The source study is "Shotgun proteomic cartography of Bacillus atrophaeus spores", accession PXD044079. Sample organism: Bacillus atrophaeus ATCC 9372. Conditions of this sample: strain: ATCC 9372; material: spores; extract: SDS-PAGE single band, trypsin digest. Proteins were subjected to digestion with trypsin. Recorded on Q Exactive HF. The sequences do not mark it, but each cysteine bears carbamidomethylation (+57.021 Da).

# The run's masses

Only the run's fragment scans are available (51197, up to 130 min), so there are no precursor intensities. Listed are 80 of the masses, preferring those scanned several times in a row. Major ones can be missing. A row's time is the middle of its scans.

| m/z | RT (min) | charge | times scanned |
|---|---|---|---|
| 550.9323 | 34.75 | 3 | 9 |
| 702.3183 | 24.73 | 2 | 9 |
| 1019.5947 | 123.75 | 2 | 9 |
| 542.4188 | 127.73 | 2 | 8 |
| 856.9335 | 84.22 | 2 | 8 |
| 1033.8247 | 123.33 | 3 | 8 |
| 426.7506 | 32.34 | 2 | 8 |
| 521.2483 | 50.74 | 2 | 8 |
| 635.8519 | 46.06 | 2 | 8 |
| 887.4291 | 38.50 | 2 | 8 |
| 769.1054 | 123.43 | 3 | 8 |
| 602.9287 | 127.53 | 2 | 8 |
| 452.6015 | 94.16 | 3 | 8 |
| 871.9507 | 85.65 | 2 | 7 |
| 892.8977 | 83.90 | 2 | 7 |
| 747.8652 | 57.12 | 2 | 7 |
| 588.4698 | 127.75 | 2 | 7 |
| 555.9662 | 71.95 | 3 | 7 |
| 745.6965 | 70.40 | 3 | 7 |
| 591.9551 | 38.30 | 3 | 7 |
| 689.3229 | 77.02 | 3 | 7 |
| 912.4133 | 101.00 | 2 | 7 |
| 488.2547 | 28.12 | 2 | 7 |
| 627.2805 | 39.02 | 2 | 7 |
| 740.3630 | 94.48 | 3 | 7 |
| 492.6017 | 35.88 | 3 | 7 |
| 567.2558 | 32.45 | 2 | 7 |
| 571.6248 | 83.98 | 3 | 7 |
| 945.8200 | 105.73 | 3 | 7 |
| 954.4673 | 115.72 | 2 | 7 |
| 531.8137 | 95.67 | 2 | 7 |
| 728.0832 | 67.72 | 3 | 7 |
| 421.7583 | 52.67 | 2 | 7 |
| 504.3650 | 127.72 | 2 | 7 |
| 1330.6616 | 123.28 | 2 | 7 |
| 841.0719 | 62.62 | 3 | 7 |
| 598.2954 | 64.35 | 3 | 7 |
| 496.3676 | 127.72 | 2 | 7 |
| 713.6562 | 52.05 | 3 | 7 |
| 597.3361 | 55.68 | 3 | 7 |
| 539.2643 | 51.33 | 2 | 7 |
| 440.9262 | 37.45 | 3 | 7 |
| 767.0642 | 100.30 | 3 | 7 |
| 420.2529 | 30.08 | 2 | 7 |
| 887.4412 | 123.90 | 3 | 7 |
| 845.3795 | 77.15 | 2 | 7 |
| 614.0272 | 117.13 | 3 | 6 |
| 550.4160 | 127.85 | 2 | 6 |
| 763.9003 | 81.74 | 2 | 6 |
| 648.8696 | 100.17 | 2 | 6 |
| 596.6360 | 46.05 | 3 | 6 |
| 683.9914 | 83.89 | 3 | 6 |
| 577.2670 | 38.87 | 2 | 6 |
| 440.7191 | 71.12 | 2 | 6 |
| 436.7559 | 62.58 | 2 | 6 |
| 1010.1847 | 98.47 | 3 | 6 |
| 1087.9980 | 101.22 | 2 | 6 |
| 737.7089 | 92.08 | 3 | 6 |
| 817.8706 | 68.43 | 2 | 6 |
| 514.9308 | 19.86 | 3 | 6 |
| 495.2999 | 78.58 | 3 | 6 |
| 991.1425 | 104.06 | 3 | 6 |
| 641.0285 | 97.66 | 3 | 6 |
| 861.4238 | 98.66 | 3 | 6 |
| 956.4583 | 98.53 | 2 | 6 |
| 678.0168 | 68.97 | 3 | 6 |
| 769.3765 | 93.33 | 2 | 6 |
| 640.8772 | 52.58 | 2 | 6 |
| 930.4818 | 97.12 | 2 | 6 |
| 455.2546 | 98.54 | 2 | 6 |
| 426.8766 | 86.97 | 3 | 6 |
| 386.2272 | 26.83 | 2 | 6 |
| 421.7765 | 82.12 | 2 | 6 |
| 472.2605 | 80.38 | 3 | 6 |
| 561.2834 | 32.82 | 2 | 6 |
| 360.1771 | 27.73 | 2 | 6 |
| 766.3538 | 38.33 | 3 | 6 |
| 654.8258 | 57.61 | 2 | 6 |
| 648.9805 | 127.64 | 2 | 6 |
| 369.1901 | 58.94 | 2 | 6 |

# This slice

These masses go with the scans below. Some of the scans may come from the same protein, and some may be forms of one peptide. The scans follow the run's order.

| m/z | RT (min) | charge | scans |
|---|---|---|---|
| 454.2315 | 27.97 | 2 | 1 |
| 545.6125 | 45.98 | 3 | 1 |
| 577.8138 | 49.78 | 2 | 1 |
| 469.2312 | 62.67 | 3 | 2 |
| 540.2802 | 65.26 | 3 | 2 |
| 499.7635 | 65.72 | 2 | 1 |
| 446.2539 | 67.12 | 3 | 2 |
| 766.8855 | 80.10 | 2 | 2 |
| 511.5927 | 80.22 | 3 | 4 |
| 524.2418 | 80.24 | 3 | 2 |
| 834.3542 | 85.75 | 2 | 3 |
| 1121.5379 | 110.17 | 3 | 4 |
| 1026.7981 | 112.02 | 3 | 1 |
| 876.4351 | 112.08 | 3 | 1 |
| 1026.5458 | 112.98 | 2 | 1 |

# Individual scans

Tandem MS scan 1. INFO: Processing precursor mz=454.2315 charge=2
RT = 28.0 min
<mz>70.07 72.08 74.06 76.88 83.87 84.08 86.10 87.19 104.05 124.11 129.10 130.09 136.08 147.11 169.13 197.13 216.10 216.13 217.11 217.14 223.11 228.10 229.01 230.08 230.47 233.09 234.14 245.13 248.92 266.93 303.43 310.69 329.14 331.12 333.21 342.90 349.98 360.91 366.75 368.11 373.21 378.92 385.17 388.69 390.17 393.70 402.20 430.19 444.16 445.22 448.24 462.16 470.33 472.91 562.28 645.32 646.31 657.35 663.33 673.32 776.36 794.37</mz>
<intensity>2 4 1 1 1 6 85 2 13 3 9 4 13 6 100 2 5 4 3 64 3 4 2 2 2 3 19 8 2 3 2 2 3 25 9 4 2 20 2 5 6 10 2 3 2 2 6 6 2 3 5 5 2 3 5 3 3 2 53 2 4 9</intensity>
Proposed peptides:
1. LMTNDVSK, probability 99%
Identified fragments: y1 = 147.11, y2 = 234.14, y3 = 333.21, y4 = 448.24, y5 = 562.28, y6 = 663.33, y7 = 794.37, b2 = 245.13, y1-H2O = 129.10, y1-NH3 = 130.09, y2-H2O = 216.13, y6-H2O = 645.32, y7-H2O = 776.36, y7-H2O^2 = 388.69, a2 = 217.14, p-H2O^2 = 445.22, internal TN = 216.10, internal ND = 230.08, internal MT = 233.09, internal NDV = 329.14, internal TND = 331.12, internal TNDV = 430.19, internal MTND = 462.16, Imm-V = 72.08, Imm-T = 74.06, Imm-K-NH3 = 84.08, Imm-L/I = 86.10, Imm-M = 104.05

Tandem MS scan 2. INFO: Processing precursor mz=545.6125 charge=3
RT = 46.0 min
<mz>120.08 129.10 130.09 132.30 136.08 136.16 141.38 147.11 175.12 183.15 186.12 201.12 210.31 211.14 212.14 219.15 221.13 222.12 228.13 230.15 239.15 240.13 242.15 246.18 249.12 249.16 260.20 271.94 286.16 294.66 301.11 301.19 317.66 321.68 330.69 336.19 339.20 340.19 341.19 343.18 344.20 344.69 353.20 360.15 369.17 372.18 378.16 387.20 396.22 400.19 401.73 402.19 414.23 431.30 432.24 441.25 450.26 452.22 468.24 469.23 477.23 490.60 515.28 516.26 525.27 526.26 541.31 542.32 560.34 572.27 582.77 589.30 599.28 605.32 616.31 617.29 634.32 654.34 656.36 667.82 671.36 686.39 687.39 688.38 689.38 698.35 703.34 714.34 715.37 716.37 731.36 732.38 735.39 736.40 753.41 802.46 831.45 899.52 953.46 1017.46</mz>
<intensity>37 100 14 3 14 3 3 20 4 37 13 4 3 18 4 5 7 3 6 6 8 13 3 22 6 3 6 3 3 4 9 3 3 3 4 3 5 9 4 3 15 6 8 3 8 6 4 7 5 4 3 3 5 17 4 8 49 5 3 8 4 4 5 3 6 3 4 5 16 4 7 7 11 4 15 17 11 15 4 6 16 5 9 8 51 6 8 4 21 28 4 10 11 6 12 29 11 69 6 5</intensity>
Proposed peptides:
1. TKAGLFDVSHM(+15.99)GEVK, probability 99%
Identified fragments: y1 = 147.11, y2 = 246.18, y4 = 432.24, y7^2 = 402.19, y9 = 1017.46, y10^2 = 582.77, y12^2 = 667.82, y13^2 = 703.34, y13^3 = 469.23, b2 = 230.15, b3 = 301.19, y1-H2O = 129.10, y1-NH3 = 130.09, y4-H2O = 414.23, y5-CH4SO = 515.28, b2-H2O = 212.14, b4-NH3 = 341.19, b7-H2O = 715.37, b7-NH3 = 716.37, Imm-F = 120.08
Likely also present: QKETFVPLEEGKVK (3+, m/z 544.64): y4 = 431.30, b5 = 634.32, y6 = 689.38, y7 = 802.46, y8 = 899.52

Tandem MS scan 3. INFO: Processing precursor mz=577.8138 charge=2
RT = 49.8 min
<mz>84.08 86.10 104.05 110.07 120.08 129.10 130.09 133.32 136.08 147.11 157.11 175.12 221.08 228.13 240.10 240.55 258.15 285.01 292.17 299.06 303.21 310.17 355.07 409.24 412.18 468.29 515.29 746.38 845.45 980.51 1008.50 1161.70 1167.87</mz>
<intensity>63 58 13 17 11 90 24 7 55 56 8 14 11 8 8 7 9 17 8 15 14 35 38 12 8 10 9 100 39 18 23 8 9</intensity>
Proposed peptides:
1. RTPLYDVYK, probability 99%
Identified fragments: y1 = 147.11, y2 = 310.17, y3 = 409.24, b4 = 468.29, b6 = 746.38, b7 = 845.45, b8 = 1008.50, y1-H2O = 129.10, y1-NH3 = 130.09, y2-H2O = 292.17, y8-H2O = 980.51, Imm-K-NH3 = 84.08, Imm-L/I = 86.10, Imm-Y = 136.08

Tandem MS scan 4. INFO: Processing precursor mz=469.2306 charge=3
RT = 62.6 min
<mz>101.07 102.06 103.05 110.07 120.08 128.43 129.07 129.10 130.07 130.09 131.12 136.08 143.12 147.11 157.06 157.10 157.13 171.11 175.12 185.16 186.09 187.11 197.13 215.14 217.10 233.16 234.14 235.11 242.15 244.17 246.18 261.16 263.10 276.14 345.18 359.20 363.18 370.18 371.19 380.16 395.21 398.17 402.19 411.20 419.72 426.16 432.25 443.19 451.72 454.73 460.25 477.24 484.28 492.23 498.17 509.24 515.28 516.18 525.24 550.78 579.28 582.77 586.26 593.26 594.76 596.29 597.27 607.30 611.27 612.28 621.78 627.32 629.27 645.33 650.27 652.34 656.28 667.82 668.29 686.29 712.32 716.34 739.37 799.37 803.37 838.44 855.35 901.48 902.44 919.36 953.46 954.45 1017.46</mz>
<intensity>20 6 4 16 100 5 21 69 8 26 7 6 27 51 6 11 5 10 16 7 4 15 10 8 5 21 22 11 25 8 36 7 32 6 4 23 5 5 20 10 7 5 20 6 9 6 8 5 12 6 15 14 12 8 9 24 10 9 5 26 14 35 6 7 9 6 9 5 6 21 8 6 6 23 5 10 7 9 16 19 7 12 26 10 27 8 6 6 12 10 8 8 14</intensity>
Against scan 2, this peptide measures about 229.15 Da lighter. Shared peaks include scan 2's y1, y2, y4, y7^2, y9, y10^2 and y12^2.
Proposed peptides:
1. AGLFDVSHM(+15.99)GEVK, probability 99%
Identified fragments: y1 = 147.11, y2 = 246.18, y4 = 432.25, y5 = 579.28, y6 = 716.34, y7 = 803.37, y7^2 = 402.19, y8 = 902.44, y8^2 = 451.72, y9 = 1017.46, y9^2 = 509.24, y10^2 = 582.77, y12^2 = 667.82, b2 = 129.07, b3 = 242.15, y1-H2O = 129.10, y1-NH3 = 130.09, y5-CH4SO = 515.28, y6-CH4SO = 652.34, y7-CH4SO = 739.37, y8-CH4SO = 838.44, y8-CH4SO^2 = 419.72, y9-CH4SO = 953.46, y9-CH4SO^2 = 477.24, a2 = 101.07, Imm-E = 102.06, Imm-H = 110.07, Imm-F = 120.08

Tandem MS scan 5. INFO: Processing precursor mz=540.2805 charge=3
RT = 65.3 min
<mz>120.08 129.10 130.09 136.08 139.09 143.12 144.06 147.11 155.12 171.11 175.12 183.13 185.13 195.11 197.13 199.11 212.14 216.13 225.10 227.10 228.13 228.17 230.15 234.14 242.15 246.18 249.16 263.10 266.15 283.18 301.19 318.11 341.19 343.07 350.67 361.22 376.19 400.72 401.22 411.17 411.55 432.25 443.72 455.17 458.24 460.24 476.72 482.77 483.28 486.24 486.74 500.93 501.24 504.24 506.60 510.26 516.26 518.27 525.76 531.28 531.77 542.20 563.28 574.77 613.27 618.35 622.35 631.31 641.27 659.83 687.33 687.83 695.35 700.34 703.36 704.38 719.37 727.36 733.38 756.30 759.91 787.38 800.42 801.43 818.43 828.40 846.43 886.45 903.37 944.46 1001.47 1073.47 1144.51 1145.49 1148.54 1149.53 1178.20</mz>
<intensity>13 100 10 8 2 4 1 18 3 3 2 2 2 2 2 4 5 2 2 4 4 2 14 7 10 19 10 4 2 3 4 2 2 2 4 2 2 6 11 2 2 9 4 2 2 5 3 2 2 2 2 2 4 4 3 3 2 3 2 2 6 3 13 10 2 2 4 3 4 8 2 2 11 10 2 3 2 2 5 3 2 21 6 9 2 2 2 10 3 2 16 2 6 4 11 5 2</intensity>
Compared with scan 2, the neutral mass is about 16.00 Da lighter. Recurring here: scan 2's b2, b3, y1, y2 and y4. Shifted by that mass, divided by the ion's charge: scan 2's y9 to 1001.47, y10^2 to 574.77, y12^2 to 659.83, y13^2 to 695.35.
Proposed peptides:
1. TKAGLFDVSHMGEVK, probability 99%
Identified fragments: y1 = 147.11, y2 = 246.18, y4 = 432.25, y5 = 563.28, y6 = 700.34, y6^2 = 350.67, y7 = 787.38, y8 = 886.45, y8^2 = 443.72, y9 = 1001.47, y9^2 = 501.24, y10 = 1148.54, y10^2 = 574.77, y11^2 = 631.31, y12^2 = 659.83, y13^2 = 695.35, y14^3 = 506.60, b2 = 230.15, b3 = 301.19, b6 = 618.35, b7 = 733.38, b13^2 = 687.33, y1-H2O = 129.10, y1-NH3 = 130.09, b2-H2O = 212.14, b3-H2O = 283.18, internal GL-CO = 143.12, internal GL = 171.11, internal SH = 225.10, internal AGL = 242.15, internal FD = 263.10, internal MGE = 318.11, internal LFD = 376.19, internal HMGE = 455.17, Imm-F = 120.08, b13^2 isotope = 687.83

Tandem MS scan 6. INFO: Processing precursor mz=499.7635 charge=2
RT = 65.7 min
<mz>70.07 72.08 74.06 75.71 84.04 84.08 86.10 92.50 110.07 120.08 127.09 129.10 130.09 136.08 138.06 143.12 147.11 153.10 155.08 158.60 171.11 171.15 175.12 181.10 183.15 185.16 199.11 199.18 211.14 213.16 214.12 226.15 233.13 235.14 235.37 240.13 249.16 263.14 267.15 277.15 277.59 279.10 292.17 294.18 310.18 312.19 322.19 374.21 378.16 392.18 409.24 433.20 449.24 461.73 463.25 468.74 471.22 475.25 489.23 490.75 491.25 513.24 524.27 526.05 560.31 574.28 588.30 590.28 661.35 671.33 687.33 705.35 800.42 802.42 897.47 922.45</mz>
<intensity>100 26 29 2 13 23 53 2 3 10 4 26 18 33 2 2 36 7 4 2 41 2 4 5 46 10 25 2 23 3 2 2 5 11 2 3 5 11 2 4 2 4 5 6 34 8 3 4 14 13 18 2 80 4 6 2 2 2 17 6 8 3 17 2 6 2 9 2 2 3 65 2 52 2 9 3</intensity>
Against scan 3, this peptide measures about 156.10 Da lighter. The peaks in common include that scan's y1, y2 and y3. Moved by the same mass: scan 3's b4 to 312.19 (b3 here), b6 to 590.28 (b5 here).
Proposed peptides:
1. TPLYDVYK, probability 99%
Identified fragments: y1 = 147.11, y2 = 310.18, y3 = 409.24, y4 = 524.27, y5 = 687.33, y6 = 800.42, y7 = 897.47, y7^2 = 449.24, b2 = 199.11, b3 = 312.19, b4 = 475.25, b5 = 590.28, y1-H2O = 129.10, y1-NH3 = 130.09, y2-H2O = 292.17, b2-H2O = 181.10, b3-H2O = 294.18, b6-H2O = 671.33, a1 = 74.06, a2 = 171.11, p-H2O^2 = 490.75, p-NH3^2 = 491.25, internal PL-CO = 183.15, internal PL = 211.14, internal VY-CO = 235.14, internal LY-CO = 249.16, internal VY = 263.14, internal LY = 277.15, internal YD = 279.10, internal PLY = 374.21, internal YDV = 378.16, internal LYD = 392.18, internal PLYD = 489.23, internal PLYDV = 588.30, Imm-P = 70.07, Imm-V = 72.08, Imm-K-NH3 = 84.08, Imm-L/I = 86.10, Imm-Y = 136.08

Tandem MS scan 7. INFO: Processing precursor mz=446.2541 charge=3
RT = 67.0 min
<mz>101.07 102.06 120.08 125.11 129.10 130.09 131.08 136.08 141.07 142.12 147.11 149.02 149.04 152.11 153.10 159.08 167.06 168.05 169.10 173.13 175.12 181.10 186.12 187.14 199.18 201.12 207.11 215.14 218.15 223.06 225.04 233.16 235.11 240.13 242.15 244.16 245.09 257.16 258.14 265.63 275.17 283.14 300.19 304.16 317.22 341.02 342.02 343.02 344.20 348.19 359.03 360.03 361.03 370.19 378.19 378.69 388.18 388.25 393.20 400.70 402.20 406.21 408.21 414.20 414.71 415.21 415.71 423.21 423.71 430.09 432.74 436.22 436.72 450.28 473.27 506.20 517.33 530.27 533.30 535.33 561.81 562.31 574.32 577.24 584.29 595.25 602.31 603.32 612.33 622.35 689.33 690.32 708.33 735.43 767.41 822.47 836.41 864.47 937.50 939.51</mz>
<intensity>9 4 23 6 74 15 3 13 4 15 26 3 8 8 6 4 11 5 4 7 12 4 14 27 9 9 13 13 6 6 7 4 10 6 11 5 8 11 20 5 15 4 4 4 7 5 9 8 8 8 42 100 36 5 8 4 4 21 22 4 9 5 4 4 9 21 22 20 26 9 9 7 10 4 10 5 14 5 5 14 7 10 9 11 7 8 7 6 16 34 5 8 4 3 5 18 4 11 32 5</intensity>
Proposed peptides:
1. LTGKDSLSFLQK, probability 99%
Identified fragments: y1 = 147.11, y2 = 275.17, y3 = 388.25, y4 = 535.33, y5 = 622.35, y6 = 735.43, y7 = 822.47, y8 = 937.50, y9^2 = 533.30, y10^2 = 561.81, y11^2 = 612.33, b2 = 215.14, b5^2 = 258.14, b6 = 602.31, y1-H2O = 129.10, y1-NH3 = 130.09, y2-H2O = 257.16, y11-H2O^2 = 603.32, a2 = 187.14, a3 = 244.16, a6 = 574.32, internal LSF = 348.19, internal GKDS = 388.18, internal TGKD = 402.20, Imm-Q = 101.07, Imm-F = 120.08, y10^2 isotope = 562.31

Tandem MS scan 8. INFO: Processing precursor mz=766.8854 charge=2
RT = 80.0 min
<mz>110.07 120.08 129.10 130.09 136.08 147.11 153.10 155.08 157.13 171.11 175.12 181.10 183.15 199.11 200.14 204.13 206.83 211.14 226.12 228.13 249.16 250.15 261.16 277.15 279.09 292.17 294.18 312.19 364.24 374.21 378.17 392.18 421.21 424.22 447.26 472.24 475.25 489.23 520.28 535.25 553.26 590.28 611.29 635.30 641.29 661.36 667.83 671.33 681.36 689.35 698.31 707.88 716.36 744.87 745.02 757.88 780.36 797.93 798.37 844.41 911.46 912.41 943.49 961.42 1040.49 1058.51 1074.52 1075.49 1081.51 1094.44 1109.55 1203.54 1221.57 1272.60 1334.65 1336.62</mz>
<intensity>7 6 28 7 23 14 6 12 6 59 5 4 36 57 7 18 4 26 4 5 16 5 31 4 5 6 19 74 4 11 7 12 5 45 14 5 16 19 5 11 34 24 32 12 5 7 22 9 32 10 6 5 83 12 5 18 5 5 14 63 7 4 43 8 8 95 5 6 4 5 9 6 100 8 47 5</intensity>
Against scan 6, the neutral mass is about 534.24 Da heavier. The peaks in common include scan 6's b2, b3, b4, b5 and y1. Moved by the same mass: that scan's y2 to 844.41 (y7 here), y3 to 943.49 (y8 here), y4 to 1058.51 (y9 here), y5 to 1221.57 (y10 here), y6 to 1334.65 (y11 here).
Proposed peptides:
1. TPLYDVYKEYGGK, probability 99%
Identified fragments: y1 = 147.11, y2 = 204.13, y3 = 261.16, y4 = 424.22, y5 = 553.26, y6 = 681.36, y7 = 844.41, y8 = 943.49, y8^2 = 472.24, y9 = 1058.51, y10 = 1221.57, y10^2 = 611.29, y11 = 1334.65, y11^2 = 667.83, y12^2 = 716.36, b2 = 199.11, b3 = 312.19, b4 = 475.25, b5 = 590.28, b6 = 689.35, b9 = 1109.55, y1-H2O = 129.10, y1-NH3 = 130.09, y5-H2O = 535.25, y9-H2O = 1040.49, b2-H2O = 181.10, b3-H2O = 294.18, b6-H2O = 671.33, a2 = 171.11, a4 = 447.26, a6 = 661.36, p-H2O^2 = 757.88, internal PL-CO = 183.15, internal PL = 211.14, internal LY-CO = 249.16, internal LY = 277.15, internal YK = 292.17, internal PLY = 374.21, internal YDV = 378.17, internal LYD = 392.18, internal YKE = 421.21, internal PLYD = 489.23, internal VYKE = 520.28, Imm-Y = 136.08

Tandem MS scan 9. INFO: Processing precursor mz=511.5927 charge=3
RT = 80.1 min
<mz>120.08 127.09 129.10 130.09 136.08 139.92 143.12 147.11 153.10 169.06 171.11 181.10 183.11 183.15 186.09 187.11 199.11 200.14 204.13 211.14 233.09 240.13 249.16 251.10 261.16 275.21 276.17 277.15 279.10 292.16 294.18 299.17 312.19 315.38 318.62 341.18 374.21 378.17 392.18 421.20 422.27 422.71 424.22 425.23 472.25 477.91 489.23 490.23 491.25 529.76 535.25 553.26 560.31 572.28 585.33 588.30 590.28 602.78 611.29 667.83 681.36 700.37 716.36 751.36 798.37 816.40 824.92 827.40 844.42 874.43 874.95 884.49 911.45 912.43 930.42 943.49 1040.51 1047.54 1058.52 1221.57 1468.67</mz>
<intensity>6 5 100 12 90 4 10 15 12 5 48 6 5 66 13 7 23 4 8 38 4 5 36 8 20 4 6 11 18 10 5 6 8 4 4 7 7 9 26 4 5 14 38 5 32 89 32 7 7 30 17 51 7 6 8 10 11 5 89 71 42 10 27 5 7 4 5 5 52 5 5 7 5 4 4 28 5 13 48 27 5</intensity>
Same neutral mass as scan 8, in a different charge state and at about the same time. The peaks in common include scan 8's y7, y8, y8^2, y9, y10, y10^2, y11^2 and y12^2.
Proposed peptides:
1. TPLYDVYKEYGGK, probability 99%
Identified fragments: y1 = 147.11, y2 = 204.13, y3 = 261.16, y4 = 424.22, y5 = 553.26, y6 = 681.36, y6^2 = 341.18, y7 = 844.42, y7^2 = 422.71, y8 = 943.49, y8^2 = 472.25, y9 = 1058.52, y9^2 = 529.76, y10 = 1221.57, y10^2 = 611.29, y11^2 = 667.83, y12^2 = 716.36, y12^3 = 477.91, b2 = 199.11, b3 = 312.19, b5 = 590.28, y1-H2O = 129.10, y1-NH3 = 130.09, y2-NH3 = 187.11, y5-H2O = 535.25, y9-H2O = 1040.51, y10-NH3^2 = 602.78, b2-H2O = 181.10, b3-H2O = 294.18, b5-H2O = 572.28, a2 = 171.11, internal PL-CO = 183.15, internal PL = 211.14, internal LY-CO = 249.16, internal YD-CO = 251.10, internal LY = 277.15, internal YD = 279.10, internal YK = 292.16, internal PLY = 374.21, internal YDV = 378.17, internal LYD = 392.18, internal YKE = 421.20, internal PLYD = 489.23, internal LYDV = 491.25, internal PLYDV = 588.30, internal PLYDVY = 751.36, Imm-Y = 136.08

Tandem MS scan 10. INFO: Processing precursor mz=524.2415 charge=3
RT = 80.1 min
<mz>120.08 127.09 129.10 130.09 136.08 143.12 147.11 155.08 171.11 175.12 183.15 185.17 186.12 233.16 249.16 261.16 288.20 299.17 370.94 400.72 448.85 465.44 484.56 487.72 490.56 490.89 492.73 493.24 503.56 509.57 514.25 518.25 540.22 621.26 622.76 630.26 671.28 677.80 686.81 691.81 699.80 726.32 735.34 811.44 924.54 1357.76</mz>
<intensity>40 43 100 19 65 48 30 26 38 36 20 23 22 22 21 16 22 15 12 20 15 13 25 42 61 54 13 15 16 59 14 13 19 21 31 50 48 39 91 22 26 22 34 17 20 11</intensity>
Proposed peptides:
1. TPLYDVYKEYGGK plus a calcium ion in place of two protons (+37.947 Da), site not determined, probability 40%
Identified fragments: y1 = 147.11, y3 = 261.16, y10^2 = 630.26, y11^2 = 686.81, y12^2 = 735.34, y12^3 = 490.56, y1-H2O = 129.10, y1-NH3 = 130.09, y2-H2O = 186.12, y9-NH3^2 = 540.22, y10-H2O^2 = 621.26, y11-H2O^2 = 677.80, a2 = 171.11, Imm-Y = 136.08

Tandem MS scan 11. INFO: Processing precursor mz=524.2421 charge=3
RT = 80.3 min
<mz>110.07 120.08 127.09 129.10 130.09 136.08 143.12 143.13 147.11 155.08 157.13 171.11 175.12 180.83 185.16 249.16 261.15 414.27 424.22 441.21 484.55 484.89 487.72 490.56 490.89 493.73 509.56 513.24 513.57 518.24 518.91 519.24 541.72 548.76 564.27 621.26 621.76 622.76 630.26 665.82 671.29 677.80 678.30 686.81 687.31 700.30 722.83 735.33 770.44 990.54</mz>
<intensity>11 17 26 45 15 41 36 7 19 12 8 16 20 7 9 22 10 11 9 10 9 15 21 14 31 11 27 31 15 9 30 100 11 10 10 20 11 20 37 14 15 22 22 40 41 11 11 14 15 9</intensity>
Relative to scan 9, the neutral mass is about 37.95 Da heavier. Shared peaks include scan 9's y1, y3 and y4. Shifted by that mass, divided by the ion's charge: scan 9's y10^2 to 630.26, y11^2 to 686.81, y12^2 to 735.33, y12^3 to 490.56.
Proposed peptides:
1. TPLYDVYKEYGGK with a calcium ion in place of two protons (+37.947 Da); the site is not settled, probability 90%
Identified fragments: y1 = 147.11, y3 = 261.15, y4 = 424.22, y10^2 = 630.26, y11^2 = 686.81, y12^2 = 735.33, y12^3 = 490.56, y1-H2O = 129.10, y1-NH3 = 130.09, y10-H2O^2 = 621.26, y10-NH3^2 = 621.76, y11-H2O^2 = 677.80, y11-NH3^2 = 678.30, a2 = 171.11, p-H2O^3 = 518.24, Imm-Y = 136.08, y11^2 isotope = 687.31

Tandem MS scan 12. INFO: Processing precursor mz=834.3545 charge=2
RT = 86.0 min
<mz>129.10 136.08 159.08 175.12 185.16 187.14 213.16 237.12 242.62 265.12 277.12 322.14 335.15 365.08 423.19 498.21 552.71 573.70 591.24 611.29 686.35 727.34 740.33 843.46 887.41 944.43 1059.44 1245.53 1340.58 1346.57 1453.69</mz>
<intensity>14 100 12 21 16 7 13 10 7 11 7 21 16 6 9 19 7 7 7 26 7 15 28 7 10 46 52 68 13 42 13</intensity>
Proposed peptides:
1. TGYTGEDGFELYCR, probability 99%
Identified fragments: y1 = 175.12, y2 = 335.15, y3 = 498.21, y4 = 611.29, y5 = 740.33, y6 = 887.41, y7 = 944.43, y10 = 1245.53, y11 = 1346.57, b2 = 159.08, b3 = 322.14, b4 = 423.19, b6-H2O = 591.24, internal YT-CO = 237.12, internal YT = 265.12, internal FE = 277.12, Imm-Y = 136.08

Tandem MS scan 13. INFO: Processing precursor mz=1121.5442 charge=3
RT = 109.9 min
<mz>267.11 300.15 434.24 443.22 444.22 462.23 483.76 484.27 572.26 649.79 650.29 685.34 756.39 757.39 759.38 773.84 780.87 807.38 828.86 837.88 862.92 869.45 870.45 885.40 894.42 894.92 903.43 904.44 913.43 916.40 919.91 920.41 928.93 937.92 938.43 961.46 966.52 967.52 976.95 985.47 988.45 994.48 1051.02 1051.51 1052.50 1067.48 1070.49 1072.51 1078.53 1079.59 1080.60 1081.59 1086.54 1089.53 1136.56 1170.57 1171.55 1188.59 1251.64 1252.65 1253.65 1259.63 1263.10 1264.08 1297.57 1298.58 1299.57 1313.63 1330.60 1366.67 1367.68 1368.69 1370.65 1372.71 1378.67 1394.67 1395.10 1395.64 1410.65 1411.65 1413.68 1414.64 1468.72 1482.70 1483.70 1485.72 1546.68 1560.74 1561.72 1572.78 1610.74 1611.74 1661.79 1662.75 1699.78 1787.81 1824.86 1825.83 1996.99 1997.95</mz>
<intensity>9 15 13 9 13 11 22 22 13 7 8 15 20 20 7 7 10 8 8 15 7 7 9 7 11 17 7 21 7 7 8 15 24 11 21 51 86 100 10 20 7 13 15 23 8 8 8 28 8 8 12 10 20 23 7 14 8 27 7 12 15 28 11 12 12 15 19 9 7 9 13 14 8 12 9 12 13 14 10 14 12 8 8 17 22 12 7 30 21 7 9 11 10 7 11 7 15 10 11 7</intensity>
Proposed peptides:
1. EHAEGDVHIENLSDQLSLLAVQGPEAETVMK picked at isotope +3, probability 90%
Identified fragments: y7 = 807.38, y8 = 904.44, y9 = 961.46, y10 = 1089.53, y11 = 1188.59, y12 = 1259.63, y13 = 1372.71, b2 = 267.11, b9 = 988.45, b14 = 1546.68, b14^2 = 773.84, b15^2 = 837.88, b16 = 1787.81, b16^2 = 894.42, b17^2 = 937.92, b18^2 = 994.48, b19^2 = 1051.02, b20^2 = 1086.54, y8-NH3^2 = 444.22, y10-NH3 = 1072.51, y11-H2O = 1170.57, y11-NH3 = 1171.55, b13-NH3 = 1414.64, b15-H2O^2 = 828.86, b16-H2O^2 = 885.40, b17-H2O^2 = 928.93, b18-H2O^2 = 985.47, b28-NH3^2 = 1483.70, b16^2 isotope = 894.92, b17^2 isotope = 938.43, b19^2 isotope = 1051.51

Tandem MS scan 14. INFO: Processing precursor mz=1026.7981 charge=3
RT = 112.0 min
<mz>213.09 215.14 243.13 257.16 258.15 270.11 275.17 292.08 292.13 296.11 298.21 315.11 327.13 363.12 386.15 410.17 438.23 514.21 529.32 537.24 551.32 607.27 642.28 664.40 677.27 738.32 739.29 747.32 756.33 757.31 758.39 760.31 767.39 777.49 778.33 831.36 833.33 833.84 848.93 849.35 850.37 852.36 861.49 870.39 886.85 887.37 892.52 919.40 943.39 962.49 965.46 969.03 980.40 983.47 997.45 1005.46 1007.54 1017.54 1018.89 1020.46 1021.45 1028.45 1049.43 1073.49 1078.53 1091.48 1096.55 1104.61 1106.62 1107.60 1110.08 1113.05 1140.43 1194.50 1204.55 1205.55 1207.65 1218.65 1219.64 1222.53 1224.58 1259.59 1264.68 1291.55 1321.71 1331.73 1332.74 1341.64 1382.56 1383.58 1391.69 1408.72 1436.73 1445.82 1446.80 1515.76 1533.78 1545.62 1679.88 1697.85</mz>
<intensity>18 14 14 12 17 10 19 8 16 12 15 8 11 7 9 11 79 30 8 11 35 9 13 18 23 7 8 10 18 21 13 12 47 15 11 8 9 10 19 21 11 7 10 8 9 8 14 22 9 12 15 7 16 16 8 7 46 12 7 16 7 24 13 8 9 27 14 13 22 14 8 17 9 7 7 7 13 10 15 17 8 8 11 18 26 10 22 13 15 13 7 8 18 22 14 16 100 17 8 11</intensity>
Proposed peptides:
1. LEPGCAQYTAMCYPDGGTVDDLLIYQK, probability 99%
Identified fragments: y2 = 275.17, y3 = 438.23, y4 = 551.32, y5 = 664.40, y6 = 777.49, y7 = 892.52, y8 = 1007.54, y9 = 1106.62, y10 = 1207.65, y11 = 1264.68, y12 = 1321.71, y13 = 1436.73, y14 = 1533.78, y14^2 = 767.39, y15^2 = 848.93, b2 = 243.13, b7 = 756.33, b8 = 919.40, b9 = 1020.46, b10 = 1091.48, b11 = 1222.53, b12 = 1382.56, b13 = 1545.62, y2-H2O = 257.16, y2-NH3 = 258.15, y14-H2O = 1515.76, y14-H2O^2 = 758.39, b7-H2O = 738.32, b10-H2O = 1073.49, a2 = 215.14, internal PD = 213.09, internal PDG = 270.11, internal MC = 292.08, internal QY = 292.13, internal PGC = 315.11, internal PDGG = 327.13, internal AMC = 363.12, internal PGCA = 386.15, internal PGCAQ = 514.21, internal PGCAQY = 677.27

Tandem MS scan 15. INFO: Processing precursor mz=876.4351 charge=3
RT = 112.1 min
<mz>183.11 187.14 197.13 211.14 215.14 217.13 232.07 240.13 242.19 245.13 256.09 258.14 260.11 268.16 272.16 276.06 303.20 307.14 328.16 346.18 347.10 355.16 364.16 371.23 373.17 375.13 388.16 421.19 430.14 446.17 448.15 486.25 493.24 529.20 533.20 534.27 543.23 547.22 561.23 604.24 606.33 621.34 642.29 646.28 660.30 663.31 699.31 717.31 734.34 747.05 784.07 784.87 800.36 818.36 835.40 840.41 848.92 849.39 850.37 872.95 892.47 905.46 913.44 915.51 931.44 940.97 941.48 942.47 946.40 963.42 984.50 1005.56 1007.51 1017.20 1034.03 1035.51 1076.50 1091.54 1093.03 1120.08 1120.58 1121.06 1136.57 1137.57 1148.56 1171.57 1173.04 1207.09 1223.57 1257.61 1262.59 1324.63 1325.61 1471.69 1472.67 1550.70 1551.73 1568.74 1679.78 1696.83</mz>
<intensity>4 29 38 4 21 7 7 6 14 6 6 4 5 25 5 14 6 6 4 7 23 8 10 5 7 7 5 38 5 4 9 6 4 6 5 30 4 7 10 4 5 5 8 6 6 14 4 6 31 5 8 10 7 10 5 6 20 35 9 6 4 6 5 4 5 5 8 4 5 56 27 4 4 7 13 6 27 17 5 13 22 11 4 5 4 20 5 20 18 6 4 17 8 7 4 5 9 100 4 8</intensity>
Proposed peptides:
1. LTACDVSALKPFTFLNDAEIGGCK, probability 99%
Identified fragments: y2 = 307.14, y3 = 364.16, y4 = 421.19, y5 = 534.27, y6 = 663.31, y7 = 734.34, y9 = 963.42, y10 = 1076.50, y11 = 1223.57, y12 = 1324.63, y13 = 1471.69, y14 = 1568.74, y14^2 = 784.87, y15 = 1696.83, y15^2 = 848.92, y16^2 = 905.46, y17^2 = 940.97, y18^2 = 984.50, y19^2 = 1034.03, y20^2 = 1091.54, y21^2 = 1171.57, y22^2 = 1207.09, y23^2 = 1257.61, b2 = 215.14, b5 = 561.23, b6 = 660.30, b8 = 818.36, b9 = 931.44, y6-NH3 = 646.28, y9-NH3 = 946.40, y14-H2O = 1550.70, y14-NH3 = 1551.73, y15-NH3 = 1679.78, y15-NH3^2 = 840.41, b2-H2O = 197.13, b3-H2O = 268.16, b5-H2O = 543.23, b6-H2O = 642.29, b8-H2O = 800.36, b9-H2O = 913.44, a2 = 187.14, internal PF-CO = 217.13, internal AC = 232.07, internal VSA-H2O = 240.13, internal LK = 242.19, internal PF = 245.13, internal VSA = 258.14, internal SAL = 272.16, internal CD = 276.06, internal PFT-H2O = 328.16, internal PFT = 346.18, internal ACD = 347.10, internal VSAL = 371.23, internal DVSA = 373.17, internal CDV = 375.13, internal IGGC = 388.16, internal ACDV = 446.17, internal TACD = 448.15, internal PFTF = 493.24, internal PFTFL = 606.33, y17^2 isotope = 941.48

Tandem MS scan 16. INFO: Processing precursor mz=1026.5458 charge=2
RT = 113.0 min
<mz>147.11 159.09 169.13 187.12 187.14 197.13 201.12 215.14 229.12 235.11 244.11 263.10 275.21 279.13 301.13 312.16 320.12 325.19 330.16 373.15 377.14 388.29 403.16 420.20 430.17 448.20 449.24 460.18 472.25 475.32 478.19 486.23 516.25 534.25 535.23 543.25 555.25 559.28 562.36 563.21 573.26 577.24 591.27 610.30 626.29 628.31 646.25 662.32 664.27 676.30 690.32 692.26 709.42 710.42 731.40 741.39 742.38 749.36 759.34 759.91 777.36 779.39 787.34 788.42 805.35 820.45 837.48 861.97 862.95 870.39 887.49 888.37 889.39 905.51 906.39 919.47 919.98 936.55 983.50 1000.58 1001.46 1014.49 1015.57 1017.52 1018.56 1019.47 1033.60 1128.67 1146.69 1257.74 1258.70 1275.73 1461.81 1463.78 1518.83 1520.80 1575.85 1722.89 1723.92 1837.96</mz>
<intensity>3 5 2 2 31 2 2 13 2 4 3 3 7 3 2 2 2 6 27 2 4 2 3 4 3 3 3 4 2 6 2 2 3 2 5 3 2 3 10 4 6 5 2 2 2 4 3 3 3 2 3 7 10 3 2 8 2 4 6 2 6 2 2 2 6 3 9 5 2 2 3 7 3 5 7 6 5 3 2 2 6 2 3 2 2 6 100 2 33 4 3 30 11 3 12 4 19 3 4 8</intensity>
Proposed peptides:
1. TIDFGGWELPVQFSSIKK, probability 99%
Identified fragments: y1 = 147.11, y2 = 275.21, y3 = 388.29, y4 = 475.32, y5 = 562.36, y6 = 709.42, y7 = 837.48, y8 = 936.55, y9 = 1033.60, y10 = 1146.69, y11 = 1275.73, y12 = 1461.81, y12^2 = 731.40, y13 = 1518.83, y13^2 = 759.91, y14 = 1575.85, y14^2 = 788.42, y15^2 = 861.97, y16 = 1837.96, y16^2 = 919.47, b2 = 215.14, b3 = 330.16, b5 = 534.25, b6 = 591.27, b7 = 777.36, b8 = 906.39, b9 = 1019.47, y7-NH3 = 820.45, y9-H2O = 1015.57, y10-H2O = 1128.67, y11-H2O = 1257.74, y11-NH3 = 1258.70, b2-H2O = 197.13, b3-H2O = 312.16, b5-H2O = 516.25, b6-H2O = 573.26, b7-H2O = 759.34, b9-H2O = 1001.46, a2 = 187.14, a7 = 749.36, p-H2O^2 = 1017.52, internal SI = 201.12, internal ID = 229.12, internal FS = 235.11, internal GW = 244.11, internal DF = 263.10, internal GGW = 301.13, internal DFG = 320.12, internal PVQ = 325.19, internal GWE = 373.15, internal DFGG = 377.14, internal GGWE = 430.17, internal FGGW = 448.20, internal PVQF = 472.25, internal PVQFS = 559.28, Imm-W = 159.09

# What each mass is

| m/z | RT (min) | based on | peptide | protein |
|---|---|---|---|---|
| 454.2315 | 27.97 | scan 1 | LMTNDVSK | gcvT |
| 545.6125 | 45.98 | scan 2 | TKAGLFDVSHM(+15.99)GEVK | gcvT |
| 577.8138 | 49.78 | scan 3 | RTPLYDVYK | gcvT |
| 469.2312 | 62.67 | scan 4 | AGLFDVSHM(+15.99)GEVK | gcvT |
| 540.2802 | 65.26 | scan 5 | TKAGLFDVSHMGEVK | gcvT |
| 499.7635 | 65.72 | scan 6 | TPLYDVYK | gcvT |
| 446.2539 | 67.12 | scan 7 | LTGKDSLSFLQK | gcvT |
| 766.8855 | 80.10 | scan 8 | TPLYDVYKEYGGK | gcvT |
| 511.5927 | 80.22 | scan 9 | TPLYDVYKEYGGK | gcvT |
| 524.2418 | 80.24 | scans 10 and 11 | TPLYDVYKEYGGK and a calcium ion in place of two protons (+37.947 Da), position not fixed by the fragments | gcvT |
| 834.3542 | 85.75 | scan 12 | TGYTGEDGFELYCR | gcvT |
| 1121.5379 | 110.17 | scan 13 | EHAEGDVHIENLSDQLSLLAVQGPEAETVMK picked at isotope +3 | gcvT |
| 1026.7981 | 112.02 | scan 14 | LEPGCAQYTAMCYPDGGTVDDLLIYQK | gcvT |
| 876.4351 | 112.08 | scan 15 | LTACDVSALKPFTFLNDAEIGGCK | gcvT |
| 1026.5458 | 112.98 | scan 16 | TIDFGGWELPVQFSSIKK | gcvT |

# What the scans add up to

- Scans 1, 2, 3, 4, 5, 6, 7, 8, 9, 11, 12, 13, 14, 15 and 16: 12 peptides of Aminomethyltransferase (gcvT, A0ABN3ZFM5). These scans cover residues 4-35, 42-103, 126-156, 158-181 and 187-200 of its 364 residues. Scan 10 may belong here too.